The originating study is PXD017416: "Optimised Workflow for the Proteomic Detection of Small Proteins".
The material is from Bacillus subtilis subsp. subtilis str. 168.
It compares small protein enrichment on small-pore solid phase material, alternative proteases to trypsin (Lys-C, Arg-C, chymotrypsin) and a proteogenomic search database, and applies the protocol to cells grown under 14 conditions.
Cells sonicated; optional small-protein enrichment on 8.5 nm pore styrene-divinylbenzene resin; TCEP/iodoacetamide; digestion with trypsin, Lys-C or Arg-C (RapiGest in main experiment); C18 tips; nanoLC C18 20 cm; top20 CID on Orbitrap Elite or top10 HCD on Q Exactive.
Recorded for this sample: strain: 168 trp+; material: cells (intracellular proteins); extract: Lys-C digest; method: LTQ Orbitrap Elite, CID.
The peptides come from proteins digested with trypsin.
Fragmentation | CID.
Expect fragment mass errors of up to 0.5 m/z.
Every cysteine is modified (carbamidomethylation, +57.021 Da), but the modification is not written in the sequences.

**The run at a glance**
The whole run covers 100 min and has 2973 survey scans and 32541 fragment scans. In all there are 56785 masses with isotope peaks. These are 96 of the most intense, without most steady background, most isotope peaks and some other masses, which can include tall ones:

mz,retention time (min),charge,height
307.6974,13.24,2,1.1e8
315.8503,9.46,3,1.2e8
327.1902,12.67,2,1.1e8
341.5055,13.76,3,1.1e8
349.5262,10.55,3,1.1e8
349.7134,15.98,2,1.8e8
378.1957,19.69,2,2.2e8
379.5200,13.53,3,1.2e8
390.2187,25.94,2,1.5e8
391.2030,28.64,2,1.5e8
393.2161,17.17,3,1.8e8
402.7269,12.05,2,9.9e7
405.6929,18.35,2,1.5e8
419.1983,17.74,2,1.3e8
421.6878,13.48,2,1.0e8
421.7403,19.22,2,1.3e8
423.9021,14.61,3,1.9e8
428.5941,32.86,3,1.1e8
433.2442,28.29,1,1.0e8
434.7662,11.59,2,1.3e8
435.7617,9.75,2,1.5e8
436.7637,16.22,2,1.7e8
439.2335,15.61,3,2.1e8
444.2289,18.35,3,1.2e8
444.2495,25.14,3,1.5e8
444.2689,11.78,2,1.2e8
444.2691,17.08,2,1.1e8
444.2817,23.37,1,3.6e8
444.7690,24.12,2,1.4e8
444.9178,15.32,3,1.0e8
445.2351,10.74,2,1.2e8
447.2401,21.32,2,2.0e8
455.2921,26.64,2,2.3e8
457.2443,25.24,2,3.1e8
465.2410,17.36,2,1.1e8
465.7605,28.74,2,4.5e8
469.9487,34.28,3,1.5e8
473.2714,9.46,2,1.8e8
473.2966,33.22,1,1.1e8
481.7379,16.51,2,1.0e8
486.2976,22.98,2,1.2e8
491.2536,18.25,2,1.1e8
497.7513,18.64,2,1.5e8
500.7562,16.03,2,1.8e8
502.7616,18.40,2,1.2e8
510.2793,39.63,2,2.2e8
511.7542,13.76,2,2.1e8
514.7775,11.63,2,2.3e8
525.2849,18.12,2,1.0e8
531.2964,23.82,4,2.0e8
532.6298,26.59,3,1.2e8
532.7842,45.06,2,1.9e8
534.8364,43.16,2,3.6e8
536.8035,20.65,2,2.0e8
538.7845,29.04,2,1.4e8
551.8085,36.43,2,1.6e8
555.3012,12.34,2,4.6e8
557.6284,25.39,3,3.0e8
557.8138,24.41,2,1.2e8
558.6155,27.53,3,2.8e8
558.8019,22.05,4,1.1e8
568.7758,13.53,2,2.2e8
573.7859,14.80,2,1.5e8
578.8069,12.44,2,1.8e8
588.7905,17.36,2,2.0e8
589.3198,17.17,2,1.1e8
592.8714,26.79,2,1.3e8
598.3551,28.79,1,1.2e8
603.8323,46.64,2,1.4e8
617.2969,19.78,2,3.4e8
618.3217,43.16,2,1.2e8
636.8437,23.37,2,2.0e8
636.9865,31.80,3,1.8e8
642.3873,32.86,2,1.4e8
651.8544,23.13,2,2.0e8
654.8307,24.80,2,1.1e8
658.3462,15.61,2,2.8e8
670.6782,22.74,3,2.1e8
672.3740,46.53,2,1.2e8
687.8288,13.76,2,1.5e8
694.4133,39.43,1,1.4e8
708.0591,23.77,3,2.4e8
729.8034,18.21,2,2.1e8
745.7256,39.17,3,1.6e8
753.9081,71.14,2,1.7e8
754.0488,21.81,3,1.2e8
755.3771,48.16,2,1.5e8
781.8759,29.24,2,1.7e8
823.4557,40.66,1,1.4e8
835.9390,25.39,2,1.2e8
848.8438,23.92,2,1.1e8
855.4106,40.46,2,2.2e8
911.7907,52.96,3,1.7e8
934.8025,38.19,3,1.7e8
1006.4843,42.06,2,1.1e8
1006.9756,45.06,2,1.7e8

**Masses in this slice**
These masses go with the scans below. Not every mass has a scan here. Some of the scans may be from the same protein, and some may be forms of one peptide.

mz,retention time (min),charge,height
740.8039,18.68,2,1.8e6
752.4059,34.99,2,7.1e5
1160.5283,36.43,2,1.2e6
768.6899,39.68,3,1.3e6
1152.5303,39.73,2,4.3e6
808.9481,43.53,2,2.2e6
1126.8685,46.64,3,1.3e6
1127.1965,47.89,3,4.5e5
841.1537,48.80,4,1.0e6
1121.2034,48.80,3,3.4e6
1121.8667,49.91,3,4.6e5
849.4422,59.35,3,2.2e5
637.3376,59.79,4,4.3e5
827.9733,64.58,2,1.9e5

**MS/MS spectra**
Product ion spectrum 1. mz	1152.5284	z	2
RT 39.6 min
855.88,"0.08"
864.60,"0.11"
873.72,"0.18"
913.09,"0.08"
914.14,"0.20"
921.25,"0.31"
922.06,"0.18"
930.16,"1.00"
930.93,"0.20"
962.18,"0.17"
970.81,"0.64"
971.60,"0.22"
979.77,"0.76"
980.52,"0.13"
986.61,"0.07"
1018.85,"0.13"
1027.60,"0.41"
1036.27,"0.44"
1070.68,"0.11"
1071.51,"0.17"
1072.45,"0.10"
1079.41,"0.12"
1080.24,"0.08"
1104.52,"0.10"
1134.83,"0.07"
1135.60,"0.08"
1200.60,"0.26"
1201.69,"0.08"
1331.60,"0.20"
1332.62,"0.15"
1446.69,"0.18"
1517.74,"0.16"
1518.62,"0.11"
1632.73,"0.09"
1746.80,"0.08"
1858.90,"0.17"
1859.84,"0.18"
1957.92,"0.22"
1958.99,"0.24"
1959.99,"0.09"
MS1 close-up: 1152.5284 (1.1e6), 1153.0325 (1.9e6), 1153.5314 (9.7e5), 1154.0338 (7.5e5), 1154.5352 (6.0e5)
Fragment assignments: 1104.52 -> y10; 1071.51 -> b10; 1200.60 -> b11 +E; 1331.60 -> b12 +M; 1446.69 -> b13 +D; 1517.74 -> b14 +A; 1858.90 -> b17 +NNL; 930.16 -> b17++; 1957.92 -> b18 +V; 979.77 -> b18++; 1036.27 -> b19++ +I; 1072.45 -> b10 iso1; 1201.69 -> b11 iso1; 1332.62 -> b12 iso1; 1518.62 -> b14 iso1; 1859.84 -> b17 iso1; 1958.99 -> b18 iso1
Suggested sequence: SAIANAEHNYEMDANNLVISQ - firm

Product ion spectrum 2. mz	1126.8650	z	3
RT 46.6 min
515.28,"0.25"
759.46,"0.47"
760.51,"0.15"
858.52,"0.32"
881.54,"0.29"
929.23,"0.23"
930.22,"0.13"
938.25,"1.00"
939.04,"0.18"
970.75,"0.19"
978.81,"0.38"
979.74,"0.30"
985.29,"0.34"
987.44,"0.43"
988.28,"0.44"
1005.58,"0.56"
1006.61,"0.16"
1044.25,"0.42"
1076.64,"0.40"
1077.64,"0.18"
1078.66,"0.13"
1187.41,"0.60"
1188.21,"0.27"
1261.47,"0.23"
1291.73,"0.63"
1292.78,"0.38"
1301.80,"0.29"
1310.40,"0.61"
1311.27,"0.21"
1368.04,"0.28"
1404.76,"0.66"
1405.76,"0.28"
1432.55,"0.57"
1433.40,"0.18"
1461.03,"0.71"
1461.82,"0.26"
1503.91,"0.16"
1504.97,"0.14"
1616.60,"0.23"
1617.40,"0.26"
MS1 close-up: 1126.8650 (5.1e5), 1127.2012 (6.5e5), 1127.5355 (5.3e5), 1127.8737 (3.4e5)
Fragment assignments: 515.28 -> y5; 759.46 -> y7 +DE; 858.52 -> y8 +V; 1005.58 -> y9 +F; 1076.64 -> y10 +A; 1291.73 -> y12 +SQ; 1404.76 -> y13 +I; 1503.91 -> y14 +V; 938.25 -> b17++; 988.28 -> b18++ +V; 1044.25 -> b19++ +I; 1187.41 -> b22++ +SQA; 1261.47 -> b23++ +F; 1310.40 -> b24++ +V; 1368.04 -> b25++ +D; 1432.55 -> b26++ +E; 1616.60 -> b30++; 1301.80 -> b24-H2O++; 760.51 -> y7 iso1; 1006.61 -> y9 iso1; 1077.64 -> y10 iso1; 1292.78 -> y12 iso1; 1405.76 -> y13 iso1; 1504.97 -> y14 iso1
Suggested sequence: SAIANAEHN(+0.98)YEM(+15.99)DANNLVISQAFVDEGPTLK - speculative; SAIAN(+0.98)AEHNYEM(+15.99)DANNLVISQAFVDEGPTLK - speculative; SAIANAEHNYEM(+15.99)DAN(+0.98)NLVISQAFVDEGPTLK - speculative; SAIANAEHNYEM(+15.99)DANN(+0.98)LVISQAFVDEGPTLK - speculative
The fragments leave the site open.

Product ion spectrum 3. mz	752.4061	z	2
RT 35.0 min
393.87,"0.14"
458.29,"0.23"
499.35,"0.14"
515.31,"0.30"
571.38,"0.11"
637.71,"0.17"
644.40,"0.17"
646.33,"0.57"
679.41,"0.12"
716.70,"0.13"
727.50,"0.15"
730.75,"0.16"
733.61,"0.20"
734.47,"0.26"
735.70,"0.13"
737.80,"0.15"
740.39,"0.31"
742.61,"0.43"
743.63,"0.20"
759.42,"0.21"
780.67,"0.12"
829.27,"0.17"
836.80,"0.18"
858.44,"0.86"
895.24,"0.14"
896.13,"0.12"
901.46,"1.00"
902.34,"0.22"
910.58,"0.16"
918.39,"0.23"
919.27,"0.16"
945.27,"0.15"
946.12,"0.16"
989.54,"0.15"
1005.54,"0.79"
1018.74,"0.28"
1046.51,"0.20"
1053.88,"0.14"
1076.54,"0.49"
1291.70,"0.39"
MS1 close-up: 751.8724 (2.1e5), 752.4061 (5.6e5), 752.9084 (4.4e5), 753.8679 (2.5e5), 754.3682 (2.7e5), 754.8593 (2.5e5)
Fragment assignments: 458.29 -> y4; 515.31 -> y5 +G; 644.40 -> y6 +E; 759.42 -> y7 +D; 858.44 -> y8 +V; 1005.54 -> y9 +F; 1076.54 -> y10 +A; 1291.70 -> y12 +SQ; 499.35 -> b5; 646.33 -> b6 +F; 989.54 -> b9 +VDE; 1046.51 -> b10 +G; 727.50 -> b7-H2O
Suggested sequence: VISQAFVDEGPTLK - firm

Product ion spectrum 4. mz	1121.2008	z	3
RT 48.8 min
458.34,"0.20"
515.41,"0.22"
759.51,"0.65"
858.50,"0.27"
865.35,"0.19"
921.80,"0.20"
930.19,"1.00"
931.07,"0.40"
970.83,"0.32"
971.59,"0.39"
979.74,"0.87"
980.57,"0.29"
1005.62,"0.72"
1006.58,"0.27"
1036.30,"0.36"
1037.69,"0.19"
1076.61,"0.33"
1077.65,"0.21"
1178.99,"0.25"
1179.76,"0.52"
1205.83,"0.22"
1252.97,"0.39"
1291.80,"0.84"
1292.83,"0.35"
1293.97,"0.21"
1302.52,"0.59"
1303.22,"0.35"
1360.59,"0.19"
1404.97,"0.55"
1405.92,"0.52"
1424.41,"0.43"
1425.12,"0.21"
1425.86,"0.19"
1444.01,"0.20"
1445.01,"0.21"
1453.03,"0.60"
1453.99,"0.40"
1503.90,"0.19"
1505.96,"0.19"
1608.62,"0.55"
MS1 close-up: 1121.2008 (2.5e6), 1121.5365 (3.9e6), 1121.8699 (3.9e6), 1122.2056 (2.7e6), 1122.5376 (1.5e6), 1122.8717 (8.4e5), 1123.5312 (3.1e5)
Compared with scan 1, the neutral mass is about 1057.54 Da heavier. Shared peaks include that scan's b17++, b18++ and b19++.
Fragment assignments: 458.34 -> y4; 515.41 -> y5 +G; 759.51 -> y7 +DE; 858.50 -> y8 +V; 1005.62 -> y9 +F; 1076.61 -> y10 +A; 1291.80 -> y12 +SQ; 1404.97 -> y13 +I; 1503.90 -> y14 +V; 930.19 -> b17++; 979.74 -> b18++ +V; 1036.30 -> b19++ +I; 1178.99 -> b22++ +SQA; 1252.97 -> b23++ +F; 1302.52 -> b24++ +V; 1424.41 -> b26++ +DE; 1453.03 -> b27++ +G; 1608.62 -> b30++ +PTL; 1006.58 -> y9 iso1; 1077.65 -> y10 iso1; 1292.83 -> y12 iso1; 1405.92 -> y13 iso1
Suggested sequence: SAIANAEHNYEMDANNLVISQAFVDEGPTLK - good

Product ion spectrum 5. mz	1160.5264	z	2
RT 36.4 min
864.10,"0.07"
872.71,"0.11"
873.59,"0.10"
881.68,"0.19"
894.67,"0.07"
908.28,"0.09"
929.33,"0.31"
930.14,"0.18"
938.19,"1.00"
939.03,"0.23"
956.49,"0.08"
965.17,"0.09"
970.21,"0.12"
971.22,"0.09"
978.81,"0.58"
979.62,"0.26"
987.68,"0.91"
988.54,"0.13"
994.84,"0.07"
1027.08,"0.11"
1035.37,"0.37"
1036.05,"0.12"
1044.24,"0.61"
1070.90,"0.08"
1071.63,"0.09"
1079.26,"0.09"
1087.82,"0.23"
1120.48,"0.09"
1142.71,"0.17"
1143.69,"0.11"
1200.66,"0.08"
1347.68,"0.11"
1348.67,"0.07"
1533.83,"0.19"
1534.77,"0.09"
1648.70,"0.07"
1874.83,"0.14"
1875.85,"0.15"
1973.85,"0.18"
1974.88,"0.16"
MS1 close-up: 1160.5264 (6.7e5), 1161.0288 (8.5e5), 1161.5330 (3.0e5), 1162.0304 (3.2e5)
Against scan 1, this peptide measures about 16.00 Da heavier. Recurring here: scan 1's b10 and b11. Shifted by that mass, divided by the ion's charge: scan 1's b12 to 1347.68, b14 to 1533.83, b17 to 1874.83, b17++ to 938.19, b18 to 1973.85.
Fragment assignments: 1120.48 -> y10; 908.28 -> b9; 1071.63 -> b10 +Y; 1200.66 -> b11 +E; 1347.68 -> b12 +M(+15.99); 1533.83 -> b14 +DA; 881.68 -> b16++ +NN; 1874.83 -> b17 +L; 938.19 -> b17++; 1973.85 -> b18 +V; 987.68 -> b18++; 1044.24 -> b19++ +I; 1087.82 -> b20++ +S; 956.49 -> y9-NH3; 1348.67 -> b12 iso1; 1534.77 -> b14 iso1; 1875.85 -> b17 iso1; 1974.88 -> b18 iso1
Suggested sequence: SAIANAEHNYEM(+15.99)DANNLVISQ - firm

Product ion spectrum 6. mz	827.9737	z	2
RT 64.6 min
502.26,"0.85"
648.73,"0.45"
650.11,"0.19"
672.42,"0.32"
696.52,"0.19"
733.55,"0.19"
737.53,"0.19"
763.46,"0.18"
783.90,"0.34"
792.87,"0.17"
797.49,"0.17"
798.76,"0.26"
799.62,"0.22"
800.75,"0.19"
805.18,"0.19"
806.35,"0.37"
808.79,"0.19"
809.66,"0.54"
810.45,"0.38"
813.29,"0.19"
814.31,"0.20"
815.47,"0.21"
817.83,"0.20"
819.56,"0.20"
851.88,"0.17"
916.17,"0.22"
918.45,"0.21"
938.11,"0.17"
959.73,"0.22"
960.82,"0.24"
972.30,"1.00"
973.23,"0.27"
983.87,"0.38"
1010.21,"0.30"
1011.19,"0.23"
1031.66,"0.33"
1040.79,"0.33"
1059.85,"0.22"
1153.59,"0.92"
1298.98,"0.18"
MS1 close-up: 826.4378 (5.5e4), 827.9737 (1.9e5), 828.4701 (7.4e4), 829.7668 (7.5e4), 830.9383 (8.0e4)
Fragment assignments: 502.26 -> y4; 672.42 -> y6 +GI; 918.45 -> y8 +VF; 1031.66 -> y9 +I; 737.53 -> b7; 983.87 -> b9 +VF; 1040.79 -> b10 +G; 1153.59 -> b11 +I
Suggested sequence: (+26.02)-LGIQSVIVFGIPEEK - tentative

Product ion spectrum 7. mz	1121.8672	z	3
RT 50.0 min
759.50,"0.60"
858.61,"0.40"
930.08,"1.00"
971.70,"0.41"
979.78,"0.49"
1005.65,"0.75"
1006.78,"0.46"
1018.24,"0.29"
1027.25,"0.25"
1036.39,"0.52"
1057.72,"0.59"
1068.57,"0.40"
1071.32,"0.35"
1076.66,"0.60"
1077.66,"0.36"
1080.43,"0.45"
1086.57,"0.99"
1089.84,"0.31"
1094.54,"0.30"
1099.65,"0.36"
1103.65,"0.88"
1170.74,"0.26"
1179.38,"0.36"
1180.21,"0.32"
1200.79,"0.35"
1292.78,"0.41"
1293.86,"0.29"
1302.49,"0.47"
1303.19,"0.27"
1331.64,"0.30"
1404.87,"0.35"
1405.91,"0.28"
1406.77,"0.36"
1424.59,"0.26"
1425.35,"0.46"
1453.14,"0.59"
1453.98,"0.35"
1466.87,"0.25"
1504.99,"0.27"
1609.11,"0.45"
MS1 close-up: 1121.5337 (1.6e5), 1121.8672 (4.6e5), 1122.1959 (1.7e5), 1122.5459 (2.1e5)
Fragment assignments: 759.50 -> y7; 858.61 -> y8 +V; 1005.65 -> y9 +F; 1076.66 -> y10 +A; 1292.78 -> y12 +SQ(+0.98); 1504.99 -> y14 +VI; 1331.64 -> b12; 930.08 -> b17++; 979.78 -> b18++ +V; 1036.39 -> b19++ +I; 1424.59 -> b26++; 1609.11 -> b30++; 1027.25 -> b19-H2O++; 1170.74 -> b22-H2O++; 1006.78 -> y9 iso1; 1077.66 -> y10 iso1; 1293.86 -> y12 iso1
Suggested sequence: SAIANAEHNYEMDANNLVISQ(+0.98)AFVDEGPTLK isolated at M+1 - tentative; SAIANAEHNYEMDAN(+0.98)NLVISQAFVDEGPTLK isolated at M+1 - tentative

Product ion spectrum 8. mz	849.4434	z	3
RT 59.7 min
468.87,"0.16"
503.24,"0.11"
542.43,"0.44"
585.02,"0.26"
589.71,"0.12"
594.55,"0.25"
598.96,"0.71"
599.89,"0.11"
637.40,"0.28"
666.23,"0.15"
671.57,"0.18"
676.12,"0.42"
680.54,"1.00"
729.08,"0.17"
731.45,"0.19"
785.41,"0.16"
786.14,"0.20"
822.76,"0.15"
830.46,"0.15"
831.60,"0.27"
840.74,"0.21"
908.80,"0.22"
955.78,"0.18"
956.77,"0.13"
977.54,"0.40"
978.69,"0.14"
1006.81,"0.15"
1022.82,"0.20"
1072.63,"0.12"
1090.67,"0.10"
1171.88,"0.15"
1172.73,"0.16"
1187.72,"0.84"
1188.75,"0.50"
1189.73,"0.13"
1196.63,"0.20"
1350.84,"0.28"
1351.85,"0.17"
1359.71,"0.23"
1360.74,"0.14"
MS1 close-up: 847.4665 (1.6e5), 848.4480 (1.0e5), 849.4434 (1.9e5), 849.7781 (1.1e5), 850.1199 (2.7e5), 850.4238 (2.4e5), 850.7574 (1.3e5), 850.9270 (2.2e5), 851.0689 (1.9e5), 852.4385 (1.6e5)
Fragment assignments: 503.24 -> y5; 731.45 -> y7 +VE; 830.46 -> y8 +V; 977.54 -> y9 +F; 1090.67 -> y10 +I; 1187.72 -> y11 +P; 594.55 -> y11++; 1350.84 -> y12 +Y; 676.12 -> y12++; 955.78 -> y17++; 637.40 -> b5; 468.87 -> b8++ +PSD; 542.43 -> b9++ +F; 1196.63 -> b10 +I; 598.96 -> b10++; 1359.71 -> b11 +Y; 680.54 -> b11++; 729.08 -> b12++ +P; 785.41 -> b13++ +I; 908.80 -> b15++ +FV; 1022.82 -> b17++ +VE; 1072.63 -> y10-H2O; 671.57 -> b11-H2O++; 978.69 -> y9 iso1; 1188.75 -> y11 iso1; 1351.85 -> y12 iso1; 1360.74 -> b11 iso1
Suggested sequence: ETRLHPSDFIYPIFVVEGLEGK - firm

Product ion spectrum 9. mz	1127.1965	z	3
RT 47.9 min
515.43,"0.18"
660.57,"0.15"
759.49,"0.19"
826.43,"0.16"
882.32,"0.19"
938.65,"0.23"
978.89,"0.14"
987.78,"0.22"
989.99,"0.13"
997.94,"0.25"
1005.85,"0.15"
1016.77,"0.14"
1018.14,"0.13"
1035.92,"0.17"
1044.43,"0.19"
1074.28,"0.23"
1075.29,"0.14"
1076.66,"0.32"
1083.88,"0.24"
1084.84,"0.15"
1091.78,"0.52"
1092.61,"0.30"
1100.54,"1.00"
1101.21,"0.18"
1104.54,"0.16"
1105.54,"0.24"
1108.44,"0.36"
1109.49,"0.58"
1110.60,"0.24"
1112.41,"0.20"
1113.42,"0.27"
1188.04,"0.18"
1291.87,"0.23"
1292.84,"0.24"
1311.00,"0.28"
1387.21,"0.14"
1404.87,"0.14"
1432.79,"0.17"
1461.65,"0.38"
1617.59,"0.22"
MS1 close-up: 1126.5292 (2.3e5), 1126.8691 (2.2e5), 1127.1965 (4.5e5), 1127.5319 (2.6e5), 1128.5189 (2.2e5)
Fragment assignments: 515.43 -> y5; 759.49 -> y7 +DE; 1076.66 -> y10 +AFV; 1291.87 -> y12 +SQ; 1404.87 -> y13 +I; 1292.84 -> y23++; 1074.28 -> y29+++; 882.32 -> b16++; 938.65 -> b17++ +L; 1311.00 -> b24++; 1432.79 -> b26++ +DE; 1044.43 -> b19++ or a10
Suggested sequence: SAIAN(+0.98)AEHNYEM(+15.99)DANNLVISQAFVDEGPTLK isolated at M+1 - speculative; SAIAN(+0.98)AEHNYEM(+15.99)DANNLVISQ(+0.98)AFVDEGPTLK - speculative; SAIAN(+0.98)AEHNYEM(+15.99)DANN(+0.98)LVISQAFVDEGPTLK - speculative; SAIAN(+0.98)AEHN(+0.98)YEM(+15.99)DANNLVISQAFVDEGPTLK - speculative

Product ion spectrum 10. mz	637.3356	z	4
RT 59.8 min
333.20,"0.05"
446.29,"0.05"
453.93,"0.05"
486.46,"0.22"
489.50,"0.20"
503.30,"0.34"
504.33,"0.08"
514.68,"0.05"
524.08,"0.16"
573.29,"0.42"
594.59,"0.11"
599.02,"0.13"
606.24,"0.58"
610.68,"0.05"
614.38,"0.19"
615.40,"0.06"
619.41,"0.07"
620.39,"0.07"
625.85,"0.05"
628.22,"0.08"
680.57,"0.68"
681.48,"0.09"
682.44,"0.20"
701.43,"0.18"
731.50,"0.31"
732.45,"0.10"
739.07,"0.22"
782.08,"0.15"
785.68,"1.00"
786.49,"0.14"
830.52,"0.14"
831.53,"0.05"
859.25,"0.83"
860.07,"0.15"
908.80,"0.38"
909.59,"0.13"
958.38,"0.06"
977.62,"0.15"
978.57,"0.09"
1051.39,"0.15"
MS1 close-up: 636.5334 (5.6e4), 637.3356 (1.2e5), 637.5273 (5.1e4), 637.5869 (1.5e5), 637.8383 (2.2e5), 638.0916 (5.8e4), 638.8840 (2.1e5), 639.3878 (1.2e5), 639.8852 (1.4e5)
The same neutral mass as scan 8, in a different charge state and at about the same time. Shared peaks include scan 8's b11++, b13++, b15++, y5, y7, y8, y9 and y11++.
Fragment assignments: 333.20 -> y3 +EGK; 446.29 -> y4 +L; 503.30 -> y5 +G; 731.50 -> y7 +VE; 830.52 -> y8 +V; 977.62 -> y9 +F; 489.50 -> y9++; 594.59 -> y11++ +PI; 599.02 -> b10++; 680.57 -> b11++ +Y; 785.68 -> b13++ +PI; 524.08 -> b13+++; 859.25 -> b14++ +F; 573.29 -> b14+++; 908.80 -> b15++ +V; 606.24 -> b15+++; 958.38 -> b16++ +V; 682.44 -> b17+++ +E; 1051.39 -> b18++ +G; 701.43 -> b18+++; 739.07 -> b19+++ +L; 782.08 -> b20+++ +E; 614.38 -> y6-H2O; 619.41 -> b5-H2O; 620.39 -> b5-NH3; 486.46 -> b12+++ or y5-NH3; 504.33 -> y5 iso1; 831.53 -> y8 iso1; 978.57 -> y9 iso1
Suggested sequence: ETRLHPSDFIYPIFVVEGLEGK - firm

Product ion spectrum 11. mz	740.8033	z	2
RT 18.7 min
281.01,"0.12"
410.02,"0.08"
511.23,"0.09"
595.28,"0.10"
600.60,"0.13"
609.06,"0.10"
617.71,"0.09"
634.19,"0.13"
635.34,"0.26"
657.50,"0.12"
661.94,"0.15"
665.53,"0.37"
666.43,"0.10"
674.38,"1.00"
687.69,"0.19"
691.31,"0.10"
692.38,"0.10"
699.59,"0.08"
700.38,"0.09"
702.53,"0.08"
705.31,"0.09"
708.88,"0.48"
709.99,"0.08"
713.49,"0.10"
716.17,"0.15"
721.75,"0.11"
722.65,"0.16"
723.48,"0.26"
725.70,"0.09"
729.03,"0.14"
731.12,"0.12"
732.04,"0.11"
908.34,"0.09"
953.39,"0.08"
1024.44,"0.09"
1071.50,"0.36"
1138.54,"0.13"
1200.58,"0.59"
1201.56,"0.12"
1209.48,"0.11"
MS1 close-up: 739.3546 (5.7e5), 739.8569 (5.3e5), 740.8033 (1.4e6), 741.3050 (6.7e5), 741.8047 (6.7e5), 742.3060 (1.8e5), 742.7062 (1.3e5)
Against scan 5, the neutral mass is about 839.45 Da lighter. The peaks in common include that scan's b9, b10 and b11. Shifted by that mass: that scan's y10 to 281.01 (y2 here).
Fragment assignments: 281.01 -> y2 +M(+15.99)D; 410.02 -> y3 +E; 953.39 -> y7; 1024.44 -> y8 +A; 1138.54 -> y9 +N; 1209.48 -> y10 +A; 661.94 -> y11++ +I; 657.50 -> b7; 908.34 -> b9 +HN; 1071.50 -> b10 +Y; 1200.58 -> b11 +E; 674.38 -> b12++ +M(+15.99); 511.23 -> b6-NH3; 665.53 -> b12-H2O++; 1201.56 -> b11 iso1
Suggested sequence: SAIANAEHNYEM(+15.99)D - firm

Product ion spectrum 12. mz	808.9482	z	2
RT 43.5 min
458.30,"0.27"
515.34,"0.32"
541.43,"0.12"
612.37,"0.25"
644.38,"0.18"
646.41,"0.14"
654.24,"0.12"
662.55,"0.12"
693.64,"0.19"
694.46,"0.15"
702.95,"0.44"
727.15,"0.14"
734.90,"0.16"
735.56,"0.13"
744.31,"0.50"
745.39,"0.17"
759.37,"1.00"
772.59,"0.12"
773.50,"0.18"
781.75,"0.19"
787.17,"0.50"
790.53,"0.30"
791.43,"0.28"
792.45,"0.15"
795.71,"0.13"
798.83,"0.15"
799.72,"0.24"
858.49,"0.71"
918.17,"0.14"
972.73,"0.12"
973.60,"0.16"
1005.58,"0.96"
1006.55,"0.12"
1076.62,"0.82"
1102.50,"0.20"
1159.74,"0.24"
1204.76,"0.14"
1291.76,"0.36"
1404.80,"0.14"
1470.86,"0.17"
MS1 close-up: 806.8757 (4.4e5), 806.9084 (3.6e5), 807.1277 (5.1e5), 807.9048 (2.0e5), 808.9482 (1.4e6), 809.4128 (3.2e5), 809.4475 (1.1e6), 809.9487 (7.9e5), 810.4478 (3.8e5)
Compared with scan 3, this peptide measures about 113.08 Da heavier. Recurring here: that scan's y4, y5, y6, y7, y8, y9, y10 and y12. Shifted by that mass: that scan's b5 to 612.37 (b6 here), b9 to 1102.50 (b10 here), b10 to 1159.74 (b11 here).
Fragment assignments: 458.30 -> y4; 515.34 -> y5 +G; 644.38 -> y6 +E; 759.37 -> y7 +D; 858.49 -> y8 +V; 1005.58 -> y9 +F; 1076.62 -> y10 +A; 1204.76 -> y11 +Q; 1291.76 -> y12 +S; 646.41 -> y12++; 1404.80 -> y13 +I; 702.95 -> y13++; 541.43 -> b5; 612.37 -> b6 +A; 973.60 -> b9 +FVD; 1102.50 -> b10 +E; 1159.74 -> b11 +G; 1470.86 -> b14 +PTL; 1006.55 -> y9 iso1
Suggested sequence: LVISQAFVDEGPTLK - firm

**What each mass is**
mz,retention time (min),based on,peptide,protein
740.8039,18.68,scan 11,SAIANAEHNYEM(+15.99)D,rplV
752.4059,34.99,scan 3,VISQAFVDEGPTLK,rplV
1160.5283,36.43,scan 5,SAIANAEHNYEM(+15.99)DANNLVISQ,rplV
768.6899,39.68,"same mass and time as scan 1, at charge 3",SAIANAEHNYEMDANNLVISQ,rplV
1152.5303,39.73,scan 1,SAIANAEHNYEMDANNLVISQ,rplV
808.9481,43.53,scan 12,LVISQAFVDEGPTLK,rplV
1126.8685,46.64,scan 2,SAIANAEHN(+0.98)YEM(+15.99)DANNLVISQAFVDEGPTLK (only a guess),"rplV, if the peptide is right"
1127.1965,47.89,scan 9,SAIAN(+0.98)AEHNYEM(+15.99)DANNLVISQAFVDEGPTLK isolated at M+1 (only a guess),"rplV, if the peptide is right"
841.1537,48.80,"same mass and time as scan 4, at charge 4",SAIANAEHNYEMDANNLVISQAFVDEGPTLK,rplV
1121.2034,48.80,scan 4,SAIANAEHNYEMDANNLVISQAFVDEGPTLK,rplV
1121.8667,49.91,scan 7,SAIANAEHNYEMDANNLVISQ(+0.98)AFVDEGPTLK isolated at M+1 (uncertain),rplV
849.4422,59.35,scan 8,ETRLHPSDFIYPIFVVEGLEGK,hemB
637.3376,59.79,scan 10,ETRLHPSDFIYPIFVVEGLEGK,hemB
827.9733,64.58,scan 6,(+26.02)-LGIQSVIVFGIPEEK (only a guess),"hemB, if the peptide is right"

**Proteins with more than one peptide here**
- Scans 1, 3, 4, 5, 7, 11 and 12: 5 peptides of Large ribosomal subunit protein uL22 (rplV, P42060). These scans cover residues 53-83 of its 113 residues. Scans 2 and 9 may belong here too.